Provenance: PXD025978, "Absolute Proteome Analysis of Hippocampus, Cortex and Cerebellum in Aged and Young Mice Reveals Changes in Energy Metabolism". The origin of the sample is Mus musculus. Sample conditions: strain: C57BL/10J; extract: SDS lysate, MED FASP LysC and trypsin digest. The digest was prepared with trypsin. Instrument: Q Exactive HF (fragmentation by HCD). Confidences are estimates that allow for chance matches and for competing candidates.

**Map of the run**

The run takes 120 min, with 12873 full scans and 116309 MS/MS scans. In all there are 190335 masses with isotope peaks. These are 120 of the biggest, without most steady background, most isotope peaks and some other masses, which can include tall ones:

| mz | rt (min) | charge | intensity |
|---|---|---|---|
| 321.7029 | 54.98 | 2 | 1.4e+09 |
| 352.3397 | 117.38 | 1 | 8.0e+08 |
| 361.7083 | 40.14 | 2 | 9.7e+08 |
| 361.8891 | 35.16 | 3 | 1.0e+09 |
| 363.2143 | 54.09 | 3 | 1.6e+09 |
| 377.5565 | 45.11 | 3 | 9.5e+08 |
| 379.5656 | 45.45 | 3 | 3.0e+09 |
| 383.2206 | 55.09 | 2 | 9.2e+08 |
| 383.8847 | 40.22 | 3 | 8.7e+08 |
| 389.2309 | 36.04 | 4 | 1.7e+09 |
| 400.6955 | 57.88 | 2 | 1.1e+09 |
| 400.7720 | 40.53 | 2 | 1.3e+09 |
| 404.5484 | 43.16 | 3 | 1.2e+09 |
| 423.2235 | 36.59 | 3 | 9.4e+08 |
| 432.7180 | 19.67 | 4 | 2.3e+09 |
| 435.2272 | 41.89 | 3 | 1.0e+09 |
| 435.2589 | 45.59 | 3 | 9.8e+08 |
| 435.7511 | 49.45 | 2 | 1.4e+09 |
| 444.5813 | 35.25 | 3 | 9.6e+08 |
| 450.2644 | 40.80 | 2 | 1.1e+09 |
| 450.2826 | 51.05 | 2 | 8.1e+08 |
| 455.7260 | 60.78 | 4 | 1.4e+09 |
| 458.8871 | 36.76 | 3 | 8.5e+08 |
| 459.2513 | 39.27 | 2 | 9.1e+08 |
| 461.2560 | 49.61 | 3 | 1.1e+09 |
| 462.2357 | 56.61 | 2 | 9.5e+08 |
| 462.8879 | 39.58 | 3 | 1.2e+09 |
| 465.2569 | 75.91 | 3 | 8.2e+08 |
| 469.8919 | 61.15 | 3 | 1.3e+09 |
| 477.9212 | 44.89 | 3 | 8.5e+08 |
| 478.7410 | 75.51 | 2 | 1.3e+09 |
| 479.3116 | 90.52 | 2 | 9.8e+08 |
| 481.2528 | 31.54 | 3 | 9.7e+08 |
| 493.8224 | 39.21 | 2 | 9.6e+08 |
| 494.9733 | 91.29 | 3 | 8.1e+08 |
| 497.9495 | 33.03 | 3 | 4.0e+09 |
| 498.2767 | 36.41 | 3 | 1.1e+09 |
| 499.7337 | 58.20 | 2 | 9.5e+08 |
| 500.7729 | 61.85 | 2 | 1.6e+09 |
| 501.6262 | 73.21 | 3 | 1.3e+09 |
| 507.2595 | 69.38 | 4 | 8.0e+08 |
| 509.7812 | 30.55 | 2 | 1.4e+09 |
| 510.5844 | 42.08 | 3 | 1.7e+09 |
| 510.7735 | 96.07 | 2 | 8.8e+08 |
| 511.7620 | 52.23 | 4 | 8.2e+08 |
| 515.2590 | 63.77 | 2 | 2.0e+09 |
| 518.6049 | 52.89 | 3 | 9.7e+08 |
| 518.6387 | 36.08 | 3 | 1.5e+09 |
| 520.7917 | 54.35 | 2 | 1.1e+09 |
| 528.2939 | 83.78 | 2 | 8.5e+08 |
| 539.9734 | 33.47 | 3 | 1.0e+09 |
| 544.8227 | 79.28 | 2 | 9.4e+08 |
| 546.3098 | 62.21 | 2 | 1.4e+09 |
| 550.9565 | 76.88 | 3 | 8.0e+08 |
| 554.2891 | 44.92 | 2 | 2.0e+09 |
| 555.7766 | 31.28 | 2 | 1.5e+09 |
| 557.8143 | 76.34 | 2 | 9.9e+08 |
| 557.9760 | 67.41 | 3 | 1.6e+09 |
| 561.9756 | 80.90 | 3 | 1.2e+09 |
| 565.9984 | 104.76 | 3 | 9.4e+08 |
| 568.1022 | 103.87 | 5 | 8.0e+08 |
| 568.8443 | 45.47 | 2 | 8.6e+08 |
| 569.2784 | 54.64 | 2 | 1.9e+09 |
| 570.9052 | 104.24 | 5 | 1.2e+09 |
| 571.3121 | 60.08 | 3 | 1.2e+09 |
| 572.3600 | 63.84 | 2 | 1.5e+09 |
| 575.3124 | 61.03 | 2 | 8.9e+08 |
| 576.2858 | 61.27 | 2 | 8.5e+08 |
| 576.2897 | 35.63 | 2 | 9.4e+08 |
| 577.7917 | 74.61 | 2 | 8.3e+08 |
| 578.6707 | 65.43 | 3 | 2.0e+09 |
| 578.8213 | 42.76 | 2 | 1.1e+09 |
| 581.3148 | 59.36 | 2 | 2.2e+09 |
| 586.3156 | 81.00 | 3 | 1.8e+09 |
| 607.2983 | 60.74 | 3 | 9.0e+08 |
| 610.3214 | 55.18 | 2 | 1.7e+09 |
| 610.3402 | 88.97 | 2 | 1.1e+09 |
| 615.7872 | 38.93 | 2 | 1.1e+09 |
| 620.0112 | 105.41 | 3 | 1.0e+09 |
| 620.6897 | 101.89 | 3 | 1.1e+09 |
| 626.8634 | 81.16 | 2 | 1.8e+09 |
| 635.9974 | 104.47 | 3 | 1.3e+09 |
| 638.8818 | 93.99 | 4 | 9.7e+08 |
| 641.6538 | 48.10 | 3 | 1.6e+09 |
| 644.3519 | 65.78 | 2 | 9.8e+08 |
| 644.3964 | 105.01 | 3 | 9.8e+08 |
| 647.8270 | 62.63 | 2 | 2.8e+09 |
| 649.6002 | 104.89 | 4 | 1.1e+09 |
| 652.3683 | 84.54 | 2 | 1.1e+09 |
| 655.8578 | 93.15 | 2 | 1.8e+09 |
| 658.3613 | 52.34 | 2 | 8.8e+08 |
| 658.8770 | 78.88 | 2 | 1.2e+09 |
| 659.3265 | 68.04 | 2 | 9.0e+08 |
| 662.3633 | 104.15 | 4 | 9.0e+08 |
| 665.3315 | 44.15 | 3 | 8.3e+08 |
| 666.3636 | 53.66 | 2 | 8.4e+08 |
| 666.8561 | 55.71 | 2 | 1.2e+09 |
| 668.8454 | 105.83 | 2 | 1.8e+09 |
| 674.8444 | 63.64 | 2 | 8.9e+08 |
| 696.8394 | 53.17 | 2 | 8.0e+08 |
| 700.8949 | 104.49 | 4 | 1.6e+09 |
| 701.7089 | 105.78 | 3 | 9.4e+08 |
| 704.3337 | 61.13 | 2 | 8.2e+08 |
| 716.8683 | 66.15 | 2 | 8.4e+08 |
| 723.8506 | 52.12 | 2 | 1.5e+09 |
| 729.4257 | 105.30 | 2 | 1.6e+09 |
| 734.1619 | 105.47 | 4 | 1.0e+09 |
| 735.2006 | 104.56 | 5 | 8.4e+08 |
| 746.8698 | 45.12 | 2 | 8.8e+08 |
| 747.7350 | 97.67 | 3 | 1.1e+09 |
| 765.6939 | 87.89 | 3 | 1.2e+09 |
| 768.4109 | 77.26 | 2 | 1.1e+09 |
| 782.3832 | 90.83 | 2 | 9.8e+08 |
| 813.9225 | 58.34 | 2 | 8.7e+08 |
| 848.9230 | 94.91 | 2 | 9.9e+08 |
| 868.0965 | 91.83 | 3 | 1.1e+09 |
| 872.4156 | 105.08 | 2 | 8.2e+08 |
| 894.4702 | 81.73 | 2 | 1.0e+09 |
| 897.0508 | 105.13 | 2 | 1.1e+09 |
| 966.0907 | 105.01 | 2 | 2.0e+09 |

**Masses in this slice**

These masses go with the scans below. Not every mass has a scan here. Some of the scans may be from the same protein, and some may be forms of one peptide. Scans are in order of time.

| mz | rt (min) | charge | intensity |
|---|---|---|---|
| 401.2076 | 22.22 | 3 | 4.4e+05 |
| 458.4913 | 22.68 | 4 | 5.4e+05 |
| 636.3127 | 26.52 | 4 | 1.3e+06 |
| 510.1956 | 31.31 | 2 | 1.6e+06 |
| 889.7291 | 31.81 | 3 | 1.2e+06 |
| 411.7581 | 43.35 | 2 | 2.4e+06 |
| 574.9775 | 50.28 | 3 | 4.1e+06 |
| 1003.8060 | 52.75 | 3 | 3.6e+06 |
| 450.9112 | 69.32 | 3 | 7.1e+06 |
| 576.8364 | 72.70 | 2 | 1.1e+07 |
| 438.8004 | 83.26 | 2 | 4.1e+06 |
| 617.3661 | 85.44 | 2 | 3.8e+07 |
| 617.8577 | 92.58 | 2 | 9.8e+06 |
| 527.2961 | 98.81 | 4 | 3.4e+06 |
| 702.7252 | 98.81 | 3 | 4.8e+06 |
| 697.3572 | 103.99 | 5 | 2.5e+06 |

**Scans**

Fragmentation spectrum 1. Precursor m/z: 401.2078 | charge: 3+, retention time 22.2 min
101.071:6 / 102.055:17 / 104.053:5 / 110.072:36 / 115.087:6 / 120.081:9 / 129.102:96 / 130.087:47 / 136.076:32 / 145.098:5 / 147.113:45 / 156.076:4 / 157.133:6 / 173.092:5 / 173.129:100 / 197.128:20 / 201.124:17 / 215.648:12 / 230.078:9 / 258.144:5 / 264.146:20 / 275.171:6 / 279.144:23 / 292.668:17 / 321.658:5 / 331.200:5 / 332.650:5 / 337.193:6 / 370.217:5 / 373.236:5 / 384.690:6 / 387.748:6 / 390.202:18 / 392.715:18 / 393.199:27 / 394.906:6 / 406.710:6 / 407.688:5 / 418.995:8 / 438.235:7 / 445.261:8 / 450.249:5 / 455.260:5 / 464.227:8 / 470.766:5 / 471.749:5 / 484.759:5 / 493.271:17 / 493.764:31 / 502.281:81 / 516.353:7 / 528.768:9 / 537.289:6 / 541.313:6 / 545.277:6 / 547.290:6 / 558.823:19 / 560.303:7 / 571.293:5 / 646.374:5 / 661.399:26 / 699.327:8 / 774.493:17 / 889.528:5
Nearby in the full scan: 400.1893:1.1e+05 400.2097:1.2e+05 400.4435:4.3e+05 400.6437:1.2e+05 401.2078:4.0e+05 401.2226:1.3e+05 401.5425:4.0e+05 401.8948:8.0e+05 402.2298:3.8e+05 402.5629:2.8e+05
Top hit: GHRGFSGLDGAK
Match confidence: 0.75
Next best: something else (prob. 0.25)
From: Collagen alpha-1(I) chain (Col1a1, P11087), if the peptide is right
What each peak is: y1 +K (147.113), y3 +GA (275.171), y4 +D (390.202), y6 +GL (560.303), b6(2+) (321.658), b7 +G (699.327), b8(2+) +L (406.710), b9(2+) +D (464.227), y1-18 (129.102), y1-17 (130.087), y2-17 (201.124), y3-17 (258.144), imm(H) (110.072), imm(F) (120.081)

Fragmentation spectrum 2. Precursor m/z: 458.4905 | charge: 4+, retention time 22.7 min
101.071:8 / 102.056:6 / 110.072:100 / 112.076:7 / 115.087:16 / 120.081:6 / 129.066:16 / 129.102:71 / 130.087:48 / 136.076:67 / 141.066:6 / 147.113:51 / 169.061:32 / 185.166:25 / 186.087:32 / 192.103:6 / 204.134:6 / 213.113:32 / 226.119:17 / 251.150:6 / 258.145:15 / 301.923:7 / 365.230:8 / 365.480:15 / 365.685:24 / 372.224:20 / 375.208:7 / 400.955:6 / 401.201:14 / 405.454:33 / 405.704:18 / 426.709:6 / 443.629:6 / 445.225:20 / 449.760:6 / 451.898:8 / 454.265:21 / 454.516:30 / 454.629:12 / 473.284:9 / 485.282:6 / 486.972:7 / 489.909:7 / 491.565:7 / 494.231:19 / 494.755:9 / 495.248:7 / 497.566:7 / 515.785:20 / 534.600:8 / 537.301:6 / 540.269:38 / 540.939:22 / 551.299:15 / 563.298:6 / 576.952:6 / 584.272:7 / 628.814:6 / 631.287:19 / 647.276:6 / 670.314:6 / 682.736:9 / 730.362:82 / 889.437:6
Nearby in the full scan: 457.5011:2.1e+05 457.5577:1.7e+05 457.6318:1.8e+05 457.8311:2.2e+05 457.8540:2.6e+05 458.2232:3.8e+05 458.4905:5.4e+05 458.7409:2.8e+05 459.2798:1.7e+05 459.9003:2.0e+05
Top hit: VLHQRPNANAVHSMEK
Match confidence: 0.90
Next best: none found
From: Histone deacetylase 4 (Hdac4, Q6NZM9)
What each peak is: y1 +K (147.113), y4 +SME (494.231), y5 +H (631.287), y6 +V (730.362), y6(2+) (365.685), y7(2+) +A (401.201), y12(3+) (451.898), y14(3+) +HQ (540.269), y14(4+) (405.454), b9(2+) (515.785), b10(2+) +A (551.299), y1-18 (129.102), y1-17 (130.087), y2-18 (258.145), b8-18(2+) (449.760), a2 (185.166), NA internal (186.087), LH internal (251.150), imm(Q) (101.071), imm(E) (102.056), imm(H) (110.072), y14(4+) M+1 (405.704)

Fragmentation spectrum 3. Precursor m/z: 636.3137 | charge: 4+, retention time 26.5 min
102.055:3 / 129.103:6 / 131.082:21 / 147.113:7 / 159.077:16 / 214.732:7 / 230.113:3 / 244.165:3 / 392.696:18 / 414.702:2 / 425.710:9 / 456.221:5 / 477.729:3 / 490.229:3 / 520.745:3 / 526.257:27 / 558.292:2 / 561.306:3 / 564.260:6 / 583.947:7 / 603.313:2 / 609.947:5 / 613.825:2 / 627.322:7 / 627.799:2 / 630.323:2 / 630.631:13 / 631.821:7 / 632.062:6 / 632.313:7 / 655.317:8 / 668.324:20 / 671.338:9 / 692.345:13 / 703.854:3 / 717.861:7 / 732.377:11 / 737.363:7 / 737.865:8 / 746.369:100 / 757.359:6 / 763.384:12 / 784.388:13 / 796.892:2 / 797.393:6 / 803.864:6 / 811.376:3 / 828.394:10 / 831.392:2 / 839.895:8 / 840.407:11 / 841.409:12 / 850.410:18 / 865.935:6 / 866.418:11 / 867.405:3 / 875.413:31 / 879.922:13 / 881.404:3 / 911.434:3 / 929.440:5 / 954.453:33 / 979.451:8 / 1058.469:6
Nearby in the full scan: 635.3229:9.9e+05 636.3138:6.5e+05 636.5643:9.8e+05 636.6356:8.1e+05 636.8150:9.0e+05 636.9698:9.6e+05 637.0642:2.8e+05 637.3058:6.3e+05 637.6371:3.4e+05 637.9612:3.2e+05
Top hit: GPRGETGPAGRP(+15.99)GEVGPP(+15.99)GP(+15.99)P(+15.99)GPAGEK
Match confidence: 0.35
Next best: something else (prob. 0.65)
From: Collagen alpha-1(I) chain (Col1a1, P11087), if the peptide is right
What each peak is: y1 +K (147.113), y6 (558.292), y7 +P(+15.99) (671.338), y8 +P(+15.99) (784.388), y8(2+) (392.696), y9 +G (841.409), y10 +P(+15.99) (954.453), y10(2+) (477.729), y11(2+) +P (526.257), b7 (655.317), b14(2+) (668.324), b15(2+) +V (717.861), b16(2+) +G (746.369), b19(2+) +PP(+15.99)G (879.922), b24(3+) (737.363), y1-18 (129.103), b16-17(2+) (737.865), a7 (627.322), p-17(4+) (632.062), TG-28 internal (131.082), TG internal (159.077), RP(+15.99)GE internal (456.221), imm(E) (102.055), p-17(4+) M+1 (632.313)

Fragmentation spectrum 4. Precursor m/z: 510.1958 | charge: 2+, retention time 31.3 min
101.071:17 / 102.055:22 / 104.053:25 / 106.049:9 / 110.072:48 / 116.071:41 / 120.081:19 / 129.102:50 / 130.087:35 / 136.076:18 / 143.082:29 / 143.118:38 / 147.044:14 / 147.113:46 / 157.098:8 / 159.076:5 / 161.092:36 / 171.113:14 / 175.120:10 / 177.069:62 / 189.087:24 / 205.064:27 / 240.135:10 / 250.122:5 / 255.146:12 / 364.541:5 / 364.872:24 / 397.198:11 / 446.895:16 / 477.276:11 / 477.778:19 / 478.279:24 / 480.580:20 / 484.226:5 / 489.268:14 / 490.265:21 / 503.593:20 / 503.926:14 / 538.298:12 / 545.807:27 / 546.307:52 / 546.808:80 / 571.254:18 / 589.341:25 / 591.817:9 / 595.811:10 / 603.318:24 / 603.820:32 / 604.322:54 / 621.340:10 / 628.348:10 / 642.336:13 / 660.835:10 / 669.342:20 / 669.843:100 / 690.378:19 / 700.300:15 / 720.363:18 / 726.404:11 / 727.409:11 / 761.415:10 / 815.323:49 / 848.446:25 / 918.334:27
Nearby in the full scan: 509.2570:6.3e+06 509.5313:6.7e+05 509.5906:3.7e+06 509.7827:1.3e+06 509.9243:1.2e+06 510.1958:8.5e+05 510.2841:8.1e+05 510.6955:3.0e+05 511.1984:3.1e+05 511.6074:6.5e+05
Top hit: TCDESSFCK
Match confidence: 0.99
Next best: none found
From: Neutral alpha-glucosidase AB (Ganab, Q8BHN3)
What each peak is: y1 +K (147.113), y2 +C (250.122), y3 +F (397.198), y4 +S (484.226), y5 +S (571.254), y6 +E (700.300), y7 +D (815.323), y8 +C (918.334), b2 +TC (205.064), y1-18 (129.102), y1-17 (130.087), a2 (177.069), imm(E) (102.055), imm(F) (120.081)

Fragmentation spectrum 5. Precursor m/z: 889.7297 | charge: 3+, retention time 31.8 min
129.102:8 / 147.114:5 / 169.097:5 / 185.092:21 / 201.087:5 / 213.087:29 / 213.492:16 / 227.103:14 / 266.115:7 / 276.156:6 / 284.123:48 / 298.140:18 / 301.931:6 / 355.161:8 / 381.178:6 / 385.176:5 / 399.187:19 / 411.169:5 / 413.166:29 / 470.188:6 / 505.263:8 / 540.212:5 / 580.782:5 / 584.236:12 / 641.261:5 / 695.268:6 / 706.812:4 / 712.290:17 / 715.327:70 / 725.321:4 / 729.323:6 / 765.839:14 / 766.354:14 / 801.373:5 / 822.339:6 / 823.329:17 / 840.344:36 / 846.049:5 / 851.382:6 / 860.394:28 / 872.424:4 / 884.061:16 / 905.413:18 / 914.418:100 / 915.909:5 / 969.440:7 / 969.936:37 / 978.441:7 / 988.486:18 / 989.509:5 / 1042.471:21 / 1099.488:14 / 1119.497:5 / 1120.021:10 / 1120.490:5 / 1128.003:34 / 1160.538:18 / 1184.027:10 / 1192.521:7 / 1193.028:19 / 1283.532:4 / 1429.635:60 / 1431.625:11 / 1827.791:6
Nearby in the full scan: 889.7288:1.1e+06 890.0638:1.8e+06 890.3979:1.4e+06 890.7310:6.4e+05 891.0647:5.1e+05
Top hit: DPAEGNGAQPEATPGDGDKPEETQEK
Match confidence: 0.99
Next best: none found
From: Neutral alpha-glucosidase AB (Ganab, Q8BHN3)
What each peak is: y1 +K (147.114), y2 +E (276.156), y4 +TQ (505.263), y7 +PEE (860.394), y8 +K (988.486), y10 +GD (1160.538), y10(2+) (580.782), y13 +PGD (1429.635), y13(2+) (715.327), y14(2+) +T (765.839), y15(2+) +A (801.373), y17 +PE (1827.791), y17(2+) (914.418), y18(2+) +Q (978.441), y20(2+) +GA (1042.471), y21(2+) +N (1099.488), y22(2+) +G (1128.003), y23(2+) +E (1192.521), y25(3+) +PA (851.382), b2 +DP (213.087), b3 +A (284.123), b4 +E (413.166), b5 +G (470.188), b6 +N (584.236), b7 +G (641.261), b8 +A (712.290), b9 +Q (840.344), y1-18 (129.102), y13-17(2+) (706.812), y17-18(2+) (905.413), y18-18(2+) (969.440), y18-17(2+) (969.936), y22-17(2+) (1119.497), y23-17(2+) (1184.027), b3-18 (266.115), b8-17 (695.268), b9-18 (822.339), b9-17 (823.329), a2 (185.092), p-17(3+) (884.061), PA internal (169.097), AE internal (201.087), PE internal (227.103), PAE internal (298.140), QPE internal (355.161), PEAT internal (399.187), y23(2+) M+1 (1193.028)

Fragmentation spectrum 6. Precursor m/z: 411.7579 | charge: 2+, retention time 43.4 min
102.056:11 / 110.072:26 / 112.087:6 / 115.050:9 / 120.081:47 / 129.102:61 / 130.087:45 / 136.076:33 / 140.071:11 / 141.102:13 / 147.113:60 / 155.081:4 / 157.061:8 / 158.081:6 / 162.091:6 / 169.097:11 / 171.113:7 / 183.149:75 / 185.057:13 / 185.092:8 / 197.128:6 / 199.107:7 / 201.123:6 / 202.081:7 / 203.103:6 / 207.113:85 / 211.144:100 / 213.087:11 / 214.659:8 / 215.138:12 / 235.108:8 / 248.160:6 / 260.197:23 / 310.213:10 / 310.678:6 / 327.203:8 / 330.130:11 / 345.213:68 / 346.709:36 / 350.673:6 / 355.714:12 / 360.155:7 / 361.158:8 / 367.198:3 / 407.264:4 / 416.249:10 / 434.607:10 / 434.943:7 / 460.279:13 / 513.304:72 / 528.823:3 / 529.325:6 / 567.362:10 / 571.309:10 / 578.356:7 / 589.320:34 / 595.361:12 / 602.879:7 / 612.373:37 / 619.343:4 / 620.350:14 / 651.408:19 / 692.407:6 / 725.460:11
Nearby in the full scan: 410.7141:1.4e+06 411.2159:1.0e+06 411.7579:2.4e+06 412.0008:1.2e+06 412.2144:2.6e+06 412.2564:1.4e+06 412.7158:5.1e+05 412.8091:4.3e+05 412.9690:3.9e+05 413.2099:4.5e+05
Top hit: PLVPAPTK
Match confidence: 0.99
Next best: none found
From: Microtubule-associated protein 6 (Map6, Q7TSJ2)
What each peak is: y1 +K (147.113), y2 +T (248.160), y3 +P (345.213), y4 +A (416.249), y5 +P (513.304), y6 +V (612.373), y7 +L (725.460), b2 +PL (211.144), b3 +V (310.213), b4 +P (407.264), y1-18 (129.102), y1-17 (130.087), y3-18 (327.203), a2 (183.149), PA-28 internal (141.102), PA internal (169.097), PT-28 internal (171.113), VP internal (197.128), PT internal (199.107), PAPT internal (367.198)

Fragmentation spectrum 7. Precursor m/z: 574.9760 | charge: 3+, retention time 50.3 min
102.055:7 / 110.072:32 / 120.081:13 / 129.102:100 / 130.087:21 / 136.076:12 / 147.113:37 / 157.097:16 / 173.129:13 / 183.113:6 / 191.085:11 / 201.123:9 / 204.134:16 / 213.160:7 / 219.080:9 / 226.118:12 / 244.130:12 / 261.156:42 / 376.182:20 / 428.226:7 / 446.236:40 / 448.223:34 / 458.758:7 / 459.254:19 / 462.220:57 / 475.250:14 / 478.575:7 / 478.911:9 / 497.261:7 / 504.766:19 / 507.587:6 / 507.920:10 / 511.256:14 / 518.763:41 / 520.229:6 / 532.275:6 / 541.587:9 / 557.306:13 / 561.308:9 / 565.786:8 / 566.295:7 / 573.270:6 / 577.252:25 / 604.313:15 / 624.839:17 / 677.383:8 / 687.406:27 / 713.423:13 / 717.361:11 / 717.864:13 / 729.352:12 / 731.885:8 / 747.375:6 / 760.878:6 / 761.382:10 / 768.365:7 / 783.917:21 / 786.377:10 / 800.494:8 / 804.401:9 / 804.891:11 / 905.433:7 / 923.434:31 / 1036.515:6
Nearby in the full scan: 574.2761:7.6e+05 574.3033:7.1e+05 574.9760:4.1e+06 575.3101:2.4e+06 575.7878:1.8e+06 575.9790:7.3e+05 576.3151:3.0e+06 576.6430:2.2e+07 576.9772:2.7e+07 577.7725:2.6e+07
Top hit: unidentified

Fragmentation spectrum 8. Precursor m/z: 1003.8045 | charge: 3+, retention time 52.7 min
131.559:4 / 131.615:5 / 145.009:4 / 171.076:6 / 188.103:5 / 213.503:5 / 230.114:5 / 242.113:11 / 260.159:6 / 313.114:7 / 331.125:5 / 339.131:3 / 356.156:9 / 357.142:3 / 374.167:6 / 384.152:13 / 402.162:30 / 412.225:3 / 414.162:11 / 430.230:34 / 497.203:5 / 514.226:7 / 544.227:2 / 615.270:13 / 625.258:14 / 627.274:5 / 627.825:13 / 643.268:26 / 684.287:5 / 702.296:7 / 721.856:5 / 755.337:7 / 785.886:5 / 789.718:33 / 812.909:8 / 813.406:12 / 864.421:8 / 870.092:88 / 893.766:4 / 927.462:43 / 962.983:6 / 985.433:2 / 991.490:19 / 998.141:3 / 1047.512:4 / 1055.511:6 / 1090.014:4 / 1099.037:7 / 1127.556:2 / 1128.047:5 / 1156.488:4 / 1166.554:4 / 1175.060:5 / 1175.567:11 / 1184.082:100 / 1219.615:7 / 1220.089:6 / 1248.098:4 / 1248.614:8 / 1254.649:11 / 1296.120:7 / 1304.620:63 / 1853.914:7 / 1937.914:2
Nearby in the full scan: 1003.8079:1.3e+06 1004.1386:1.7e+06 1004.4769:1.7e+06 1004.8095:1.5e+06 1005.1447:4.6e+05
Top hit: GDTGAP(+15.99)GAP(+15.99)GSQGAP(+15.99)GLQGMP(+15.99)GERGAAGLP(+15.99)GP(+15.99)K
Match confidence: 0.40
Next best: something else (prob. 0.60)
From: Collagen alpha-1(I) chain (Col1a1, P11087), if the peptide is right
What each peak is: y2 +P(+15.99)K (260.159), y4 +P(+15.99)G (430.230), y13 (1254.649), y13(2+) (627.825), y15(2+) +GM (721.856), y16(2+) +Q (785.886), y19 +P(+15.99)GL (1853.914), y19(2+) (927.462), y20(2+) +A (962.983), y21(2+) +G (991.490), y22(2+) +Q (1055.511), y23(2+) +S (1099.037), y24(2+) +G (1127.556), y25(2+) +P(+15.99) (1184.082), y27(2+) +GA (1248.098), y28(2+) +P(+15.99) (1304.620), b4 (331.125), b5 +A (402.162), b8 +P(+15.99)GA (643.268), b14 (1156.488), y25-18(2+) (1175.060), y25-17(2+) (1175.567), y28-17(2+) (1296.120), b4-18 (313.114), b5-18 (384.152), b6-18 (497.203), b8-18 (625.258), a5 (374.167), a8 (615.270), P(+15.99)G internal (171.076), TGA internal (230.114), GAP(+15.99) internal (242.113), P(+15.99)GSQGA internal (514.226)

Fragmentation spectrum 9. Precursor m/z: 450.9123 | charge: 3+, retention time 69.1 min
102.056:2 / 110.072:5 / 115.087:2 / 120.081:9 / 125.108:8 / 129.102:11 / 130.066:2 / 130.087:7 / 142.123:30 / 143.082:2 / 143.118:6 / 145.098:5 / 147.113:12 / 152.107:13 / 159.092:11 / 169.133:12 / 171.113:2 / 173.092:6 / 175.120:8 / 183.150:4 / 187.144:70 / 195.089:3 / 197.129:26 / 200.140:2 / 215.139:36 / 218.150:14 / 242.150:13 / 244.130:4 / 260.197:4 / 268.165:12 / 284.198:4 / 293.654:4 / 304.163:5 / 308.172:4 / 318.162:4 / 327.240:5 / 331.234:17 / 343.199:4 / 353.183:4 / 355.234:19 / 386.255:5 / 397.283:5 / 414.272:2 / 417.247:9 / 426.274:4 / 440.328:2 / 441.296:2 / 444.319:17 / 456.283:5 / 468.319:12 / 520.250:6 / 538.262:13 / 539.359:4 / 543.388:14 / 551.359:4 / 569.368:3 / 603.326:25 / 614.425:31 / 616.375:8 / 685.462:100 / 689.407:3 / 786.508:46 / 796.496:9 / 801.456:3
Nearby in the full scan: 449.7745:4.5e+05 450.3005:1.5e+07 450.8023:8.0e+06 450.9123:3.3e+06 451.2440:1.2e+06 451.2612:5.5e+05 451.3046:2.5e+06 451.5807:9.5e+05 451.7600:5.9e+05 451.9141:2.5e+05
Top hit: GHLETPIWIER
Match confidence: 0.90
Next best: none found
From: Neutral alpha-glucosidase AB (Ganab, Q8BHN3)
What each peak is: y1 +R (175.120), y2 +E (304.163), y3 +I (417.247), y4 +W (603.326), b2 +GH (195.089), b3 +L (308.172), b5 +ET (538.262), b6(2+) +P (318.162), y4-17(2+) (293.654), b5-18 (520.250), imm(E) (102.056), imm(H) (110.072), imm(W) (159.092)
Apparently also in the isolation window: LTAAVLLAK/2 at m/z 450.30, with y1 (147.113), b2 (215.139), y2 (218.150), y3 (331.234), y4 (444.319), b5 (456.283), y5 (543.388), b6 (569.368), y6 (614.425), y7 (685.462), y8 (786.508)

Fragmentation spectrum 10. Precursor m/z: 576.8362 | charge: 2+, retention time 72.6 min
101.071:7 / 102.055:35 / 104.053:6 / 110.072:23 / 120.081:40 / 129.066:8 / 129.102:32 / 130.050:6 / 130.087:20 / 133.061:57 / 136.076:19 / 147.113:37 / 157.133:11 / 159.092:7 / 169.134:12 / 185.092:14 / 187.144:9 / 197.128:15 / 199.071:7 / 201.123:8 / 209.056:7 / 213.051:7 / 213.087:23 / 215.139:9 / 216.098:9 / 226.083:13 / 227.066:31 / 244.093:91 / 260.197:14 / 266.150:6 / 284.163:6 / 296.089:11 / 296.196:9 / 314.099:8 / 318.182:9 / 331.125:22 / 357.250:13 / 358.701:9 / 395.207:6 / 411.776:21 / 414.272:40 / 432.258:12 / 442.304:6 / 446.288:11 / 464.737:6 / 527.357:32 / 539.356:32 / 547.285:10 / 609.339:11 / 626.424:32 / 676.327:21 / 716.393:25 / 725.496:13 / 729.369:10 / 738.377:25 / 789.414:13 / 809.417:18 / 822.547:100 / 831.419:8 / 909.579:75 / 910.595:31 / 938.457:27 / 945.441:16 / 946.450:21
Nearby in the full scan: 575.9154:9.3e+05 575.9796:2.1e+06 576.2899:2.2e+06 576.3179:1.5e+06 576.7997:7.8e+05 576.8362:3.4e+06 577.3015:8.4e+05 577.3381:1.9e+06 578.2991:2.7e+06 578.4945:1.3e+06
Top hit: N(+0.98)QSPVVLGPIK
Match confidence: 0.90
Next best: NQ(+0.98)SPVVLGPIK (prob. 0.05)
The peaks do not settle the modification site.
From: Microtubule-associated protein 6 (Map6, Q7TSJ2)
What each peak is (top candidate): y1 +K (147.113), y2 +I (260.197), y3 +P (357.250), y4 +G (414.272), y5 +L (527.357), y6 +V (626.424), y7 +V (725.496), y8 +P (822.547), y8(2+) (411.776), y9 +S (909.579), b2 +N(+0.98)Q (244.093), b3 +S (331.125), y1-18 (129.102), y1-17 (130.087), y9-18(2+) (446.288), b2-18 (226.083), b2-17 (227.066), b3-17 (314.099), a2 (216.098), PV-28 internal (169.134), SP internal (185.092), PV internal (197.128), SPV-18 internal (266.150), SPV internal (284.163), PVV internal (296.196), imm(Q) (101.071)

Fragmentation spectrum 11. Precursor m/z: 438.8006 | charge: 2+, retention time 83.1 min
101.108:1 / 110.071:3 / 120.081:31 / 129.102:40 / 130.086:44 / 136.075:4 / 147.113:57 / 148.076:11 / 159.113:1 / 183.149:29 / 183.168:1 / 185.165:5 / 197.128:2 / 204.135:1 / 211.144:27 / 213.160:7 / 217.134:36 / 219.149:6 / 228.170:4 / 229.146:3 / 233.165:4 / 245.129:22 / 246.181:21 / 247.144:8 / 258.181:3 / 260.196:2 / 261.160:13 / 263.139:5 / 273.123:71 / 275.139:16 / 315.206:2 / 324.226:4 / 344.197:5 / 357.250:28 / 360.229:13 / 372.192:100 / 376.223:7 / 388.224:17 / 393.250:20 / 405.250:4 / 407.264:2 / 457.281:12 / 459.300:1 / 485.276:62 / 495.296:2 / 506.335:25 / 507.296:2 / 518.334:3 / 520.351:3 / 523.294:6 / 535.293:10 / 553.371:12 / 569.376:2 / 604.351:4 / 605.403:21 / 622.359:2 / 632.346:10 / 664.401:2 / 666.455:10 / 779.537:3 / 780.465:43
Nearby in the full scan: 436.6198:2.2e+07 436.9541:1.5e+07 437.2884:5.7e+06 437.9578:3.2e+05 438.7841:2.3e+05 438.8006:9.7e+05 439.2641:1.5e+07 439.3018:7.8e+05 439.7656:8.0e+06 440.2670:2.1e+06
Top hit: PIIPVPLK
Match confidence: 0.99
Next best: none found
From: Microtubule-associated protein 6 (Map6, Q7TSJ2)
What each peak is: y1 +K (147.113), y2 +L (260.196), y3 +P (357.250), y5 +PV (553.371), y6 +I (666.455), y7 +I (779.537), b2 +PI (211.144), b3 +I (324.226), b5 +PV (520.351), y1-18 (129.102), y1-17 (130.086), a2 (183.149), IPVP internal (407.264), imm(K) (101.108)

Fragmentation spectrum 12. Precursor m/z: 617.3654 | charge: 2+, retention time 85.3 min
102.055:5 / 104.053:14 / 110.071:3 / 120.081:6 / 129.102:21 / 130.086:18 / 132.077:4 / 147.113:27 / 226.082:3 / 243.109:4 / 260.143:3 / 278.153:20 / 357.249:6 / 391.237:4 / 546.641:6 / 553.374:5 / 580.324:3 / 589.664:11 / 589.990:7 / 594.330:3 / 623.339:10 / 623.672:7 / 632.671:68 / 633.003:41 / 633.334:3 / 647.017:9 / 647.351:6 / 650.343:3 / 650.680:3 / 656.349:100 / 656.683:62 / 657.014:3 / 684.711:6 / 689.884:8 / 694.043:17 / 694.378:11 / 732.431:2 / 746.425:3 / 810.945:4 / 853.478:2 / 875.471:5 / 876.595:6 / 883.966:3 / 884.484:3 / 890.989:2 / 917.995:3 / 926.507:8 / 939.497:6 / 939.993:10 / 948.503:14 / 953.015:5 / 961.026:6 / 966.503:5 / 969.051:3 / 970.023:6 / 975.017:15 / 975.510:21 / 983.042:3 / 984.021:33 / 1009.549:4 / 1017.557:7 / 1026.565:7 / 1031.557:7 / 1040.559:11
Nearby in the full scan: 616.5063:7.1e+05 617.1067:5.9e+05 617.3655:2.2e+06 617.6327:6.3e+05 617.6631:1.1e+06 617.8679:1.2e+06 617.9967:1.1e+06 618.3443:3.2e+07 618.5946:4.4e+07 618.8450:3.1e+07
Compared with scan 11, this peptide measures about 357.13 Da heavier. Shared peaks include that scan's y1, y3 and y5.
Top hit: NQDPIIPVPLK
Match confidence: 0.90
Next best: none found
From: Microtubule-associated protein 6 (Map6, Q7TSJ2)
What each peak is: y1 +K (147.113), y3 +PL (357.249), y5 +PV (553.374), y8 +PII (876.595), b2 +NQ (243.109), y1-18 (129.102), y1-17 (130.086), b2-17 (226.082)

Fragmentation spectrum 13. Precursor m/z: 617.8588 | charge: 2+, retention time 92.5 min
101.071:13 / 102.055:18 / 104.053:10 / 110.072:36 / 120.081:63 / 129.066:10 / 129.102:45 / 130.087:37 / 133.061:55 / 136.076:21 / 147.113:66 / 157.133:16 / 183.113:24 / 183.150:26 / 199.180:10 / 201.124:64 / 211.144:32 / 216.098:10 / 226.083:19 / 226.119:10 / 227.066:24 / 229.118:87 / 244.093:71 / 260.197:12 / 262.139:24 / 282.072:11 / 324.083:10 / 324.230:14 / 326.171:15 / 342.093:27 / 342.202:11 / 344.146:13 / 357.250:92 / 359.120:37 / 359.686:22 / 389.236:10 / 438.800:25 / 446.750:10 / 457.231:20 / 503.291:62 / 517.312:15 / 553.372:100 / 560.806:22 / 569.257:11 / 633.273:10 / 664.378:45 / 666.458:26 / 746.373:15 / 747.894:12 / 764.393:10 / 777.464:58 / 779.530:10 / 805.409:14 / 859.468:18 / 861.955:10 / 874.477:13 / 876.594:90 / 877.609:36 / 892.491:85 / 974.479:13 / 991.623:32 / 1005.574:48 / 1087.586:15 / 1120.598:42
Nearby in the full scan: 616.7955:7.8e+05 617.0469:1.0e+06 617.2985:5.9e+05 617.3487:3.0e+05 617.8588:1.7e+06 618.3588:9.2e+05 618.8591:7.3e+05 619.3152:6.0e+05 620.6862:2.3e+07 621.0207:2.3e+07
Against scan 12, the neutral mass is about 0.99 Da heavier. The peaks in common include scan 12's y1, y3, y5 and y8. Moved by the same mass: scan 12's b2 to 244.093.
Top hit: N(+0.98)QDPIIPVPLK
Match confidence: 0.95
Next best: none found
From: Microtubule-associated protein 6 (Map6, Q7TSJ2)
What each peak is: y1 +K (147.113), y2 +L (260.197), y3 +P (357.250), y5 +PV (553.372), y6 +I (666.458), y8 +PI (876.594), y8(2+) (438.800), y9 +D (991.623), b2 +N(+0.98)Q (244.093), b3 +D (359.120), b5 +PI (569.257), y1-18 (129.102), y1-17 (130.087), b2-18 (226.083), b2-17 (227.066), b3-17 (342.093), a2 (216.098), PII internal (324.230), DPI internal (326.171), imm(Q) (101.071)

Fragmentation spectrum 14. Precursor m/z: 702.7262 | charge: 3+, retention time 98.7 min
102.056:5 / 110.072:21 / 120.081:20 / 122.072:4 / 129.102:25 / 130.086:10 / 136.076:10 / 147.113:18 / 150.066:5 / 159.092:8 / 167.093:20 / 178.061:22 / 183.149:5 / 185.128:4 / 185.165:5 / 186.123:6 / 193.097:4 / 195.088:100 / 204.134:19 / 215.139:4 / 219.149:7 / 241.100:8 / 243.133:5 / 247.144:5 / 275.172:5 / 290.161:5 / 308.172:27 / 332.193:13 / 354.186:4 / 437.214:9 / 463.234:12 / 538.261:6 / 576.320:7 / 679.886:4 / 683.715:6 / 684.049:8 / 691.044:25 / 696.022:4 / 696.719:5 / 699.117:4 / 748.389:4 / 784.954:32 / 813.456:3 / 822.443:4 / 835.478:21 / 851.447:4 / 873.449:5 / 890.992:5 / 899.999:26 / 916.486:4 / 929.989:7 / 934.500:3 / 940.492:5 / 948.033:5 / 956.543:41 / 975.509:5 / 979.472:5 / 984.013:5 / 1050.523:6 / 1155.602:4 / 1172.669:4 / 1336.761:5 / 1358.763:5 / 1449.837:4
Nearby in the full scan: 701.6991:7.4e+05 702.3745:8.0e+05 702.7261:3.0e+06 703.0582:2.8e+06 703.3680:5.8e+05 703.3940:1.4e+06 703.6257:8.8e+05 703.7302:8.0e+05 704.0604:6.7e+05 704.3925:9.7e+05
Relative to scan 9, the neutral mass is about 755.44 Da heavier. Shared peaks include that scan's b2, b3 and b5. Moved by the same mass: scan 9's y4 to 1358.763 (y12 here).
Top hit: GHLETPIWIERVVIMGAGK
Match confidence: 0.99
Next best: none found
From: Neutral alpha-glucosidase AB (Ganab, Q8BHN3)
What each peak is: y1 +K (147.113), y2 +G (204.134), y3 +A (275.172), y4 +G (332.193), y5 +M (463.234), y6 +I (576.320), y12 (1358.763), y12(2+) (679.886), y14(2+) +PI (784.954), y15(2+) +T (835.478), y16(2+) +E (899.999), y17(2+) +L (956.543), y18(3+) +H (683.715), b2 +GH (195.088), b3 +L (308.172), b4 +E (437.214), b5 +T (538.261), y1-18 (129.102), y1-17 (130.086), y2-18 (186.123), y16-18(2+) (890.992), y17-17(2+) (948.033), b3-18 (290.161), b14-18(2+) (813.456), a2 (167.093), p-18(3+) (696.719), LE-28 internal (215.139), LE internal (243.133), imm(E) (102.056), imm(H) (110.072), imm(W) (159.092), y18(3+) M+1 (684.049)

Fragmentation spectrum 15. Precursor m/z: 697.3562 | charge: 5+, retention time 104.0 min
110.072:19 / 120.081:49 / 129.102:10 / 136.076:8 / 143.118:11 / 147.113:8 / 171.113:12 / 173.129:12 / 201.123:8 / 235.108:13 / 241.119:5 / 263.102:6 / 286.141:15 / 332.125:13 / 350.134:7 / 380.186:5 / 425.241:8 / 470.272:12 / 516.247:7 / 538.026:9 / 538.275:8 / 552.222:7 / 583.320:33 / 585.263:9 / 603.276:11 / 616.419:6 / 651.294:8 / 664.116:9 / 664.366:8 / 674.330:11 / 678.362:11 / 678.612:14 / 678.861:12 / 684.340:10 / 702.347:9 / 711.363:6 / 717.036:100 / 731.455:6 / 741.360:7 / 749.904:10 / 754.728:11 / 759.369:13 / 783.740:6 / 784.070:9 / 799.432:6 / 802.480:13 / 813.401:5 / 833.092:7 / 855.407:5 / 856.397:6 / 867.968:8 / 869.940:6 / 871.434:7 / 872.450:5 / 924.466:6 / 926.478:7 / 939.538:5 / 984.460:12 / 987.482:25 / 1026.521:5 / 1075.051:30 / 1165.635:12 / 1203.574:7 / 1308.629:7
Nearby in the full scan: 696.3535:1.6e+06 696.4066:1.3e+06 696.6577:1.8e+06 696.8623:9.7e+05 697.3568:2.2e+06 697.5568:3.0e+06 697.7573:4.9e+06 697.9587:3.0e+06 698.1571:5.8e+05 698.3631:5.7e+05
Top hit: PYGPTSVGLDFSLPGMEHVYGIPEHADSLRLK
Match confidence: 0.99
Next best: none found
From: Neutral alpha-glucosidase AB (Ganab, Q8BHN3)
What each peak is: y1 +K (147.113), y5 (616.419), y7 +AD (802.480), y8 +H (939.538), y8(2+) (470.272), y10 +PE (1165.635), y10(2+) (583.320), y13(2+) +YGI (749.904), y14(2+) +V (799.432), y15(2+) +H (867.968), y18(2+) +GME (1026.521), y19(2+) +P (1075.051), y19(3+) (717.036), y20(3+) +L (754.728), y21(3+) +S (783.740), b5 (516.247), b6 +S (603.276), b7 +V (702.347), b8 +G (759.369), b9 +L (872.450), b10 +D (987.482), y1-18 (129.102), b6-18 (585.263), b7-18 (684.340), b8-18 (741.360), b12-18 (1203.574), GL-28 internal (143.118), GL internal (171.113), SL-28 internal (173.129), SL internal (201.123), FS internal (235.108), DF internal (263.102), PTS internal (286.141), DFS-18 internal (332.125), DFS internal (350.134), PGMEH internal (552.222), PGMEHV internal (651.294), imm(H) (110.072), imm(F) (120.081), imm(Y) (136.076), y21(3+) M+1 (784.070)

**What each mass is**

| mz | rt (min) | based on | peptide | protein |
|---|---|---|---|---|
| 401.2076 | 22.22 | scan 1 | GHRGFSGLDGAK (uncertain) | Col1a1, if the peptide is right |
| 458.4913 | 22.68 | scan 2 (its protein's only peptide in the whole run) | VLHQRPNANAVHSMEK | Hdac4 (rests on one peptide) |
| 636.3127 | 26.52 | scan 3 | GPRGETGPAGRP(+15.99)GEVGPP(+15.99)GP(+15.99)P(+15.99)GPAGEK (only a guess) | Col1a1, if the peptide is right |
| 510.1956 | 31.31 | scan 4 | TCDESSFCK | Ganab |
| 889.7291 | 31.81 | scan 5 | DPAEGNGAQPEATPGDGDKPEETQEK | Ganab |
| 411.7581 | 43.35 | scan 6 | PLVPAPTK | Map6 |
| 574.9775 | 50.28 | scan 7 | no label | - |
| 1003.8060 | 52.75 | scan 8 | GDTGAP(+15.99)GAP(+15.99)GSQGAP(+15.99)GLQGMP(+15.99)GERGAAGLP(+15.99)GP(+15.99)K (only a guess) | Col1a1, if the peptide is right |
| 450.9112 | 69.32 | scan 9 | GHLETPIWIER | Ganab |
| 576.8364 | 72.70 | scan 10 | N(+0.98)QSPVVLGPIK (site uncertain) | Map6 |
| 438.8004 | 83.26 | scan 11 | PIIPVPLK | Map6 |
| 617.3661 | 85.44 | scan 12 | NQDPIIPVPLK | Map6 |
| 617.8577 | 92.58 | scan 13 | N(+0.98)QDPIIPVPLK | Map6 |
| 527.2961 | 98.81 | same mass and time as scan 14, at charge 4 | GHLETPIWIERVVIMGAGK | Ganab |
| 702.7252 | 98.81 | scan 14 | GHLETPIWIERVVIMGAGK | Ganab |
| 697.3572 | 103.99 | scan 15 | PYGPTSVGLDFSLPGMEHVYGIPEHADSLRLK | Ganab |

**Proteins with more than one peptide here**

- Scans 4, 5, 9, 14 and 15: 5 peptides of Neutral alpha-glucosidase AB (Ganab, Q8BHN3). These scans cover residues 40-48, 192-217, 238-269 and 881-899 of its 944 residues.
- Scans 6, 10, 11, 12 and 13: 4 peptides of Microtubule-associated protein 6 (Map6, Q7TSJ2). These scans cover residues 830-851 and 855-862 of its 906 residues.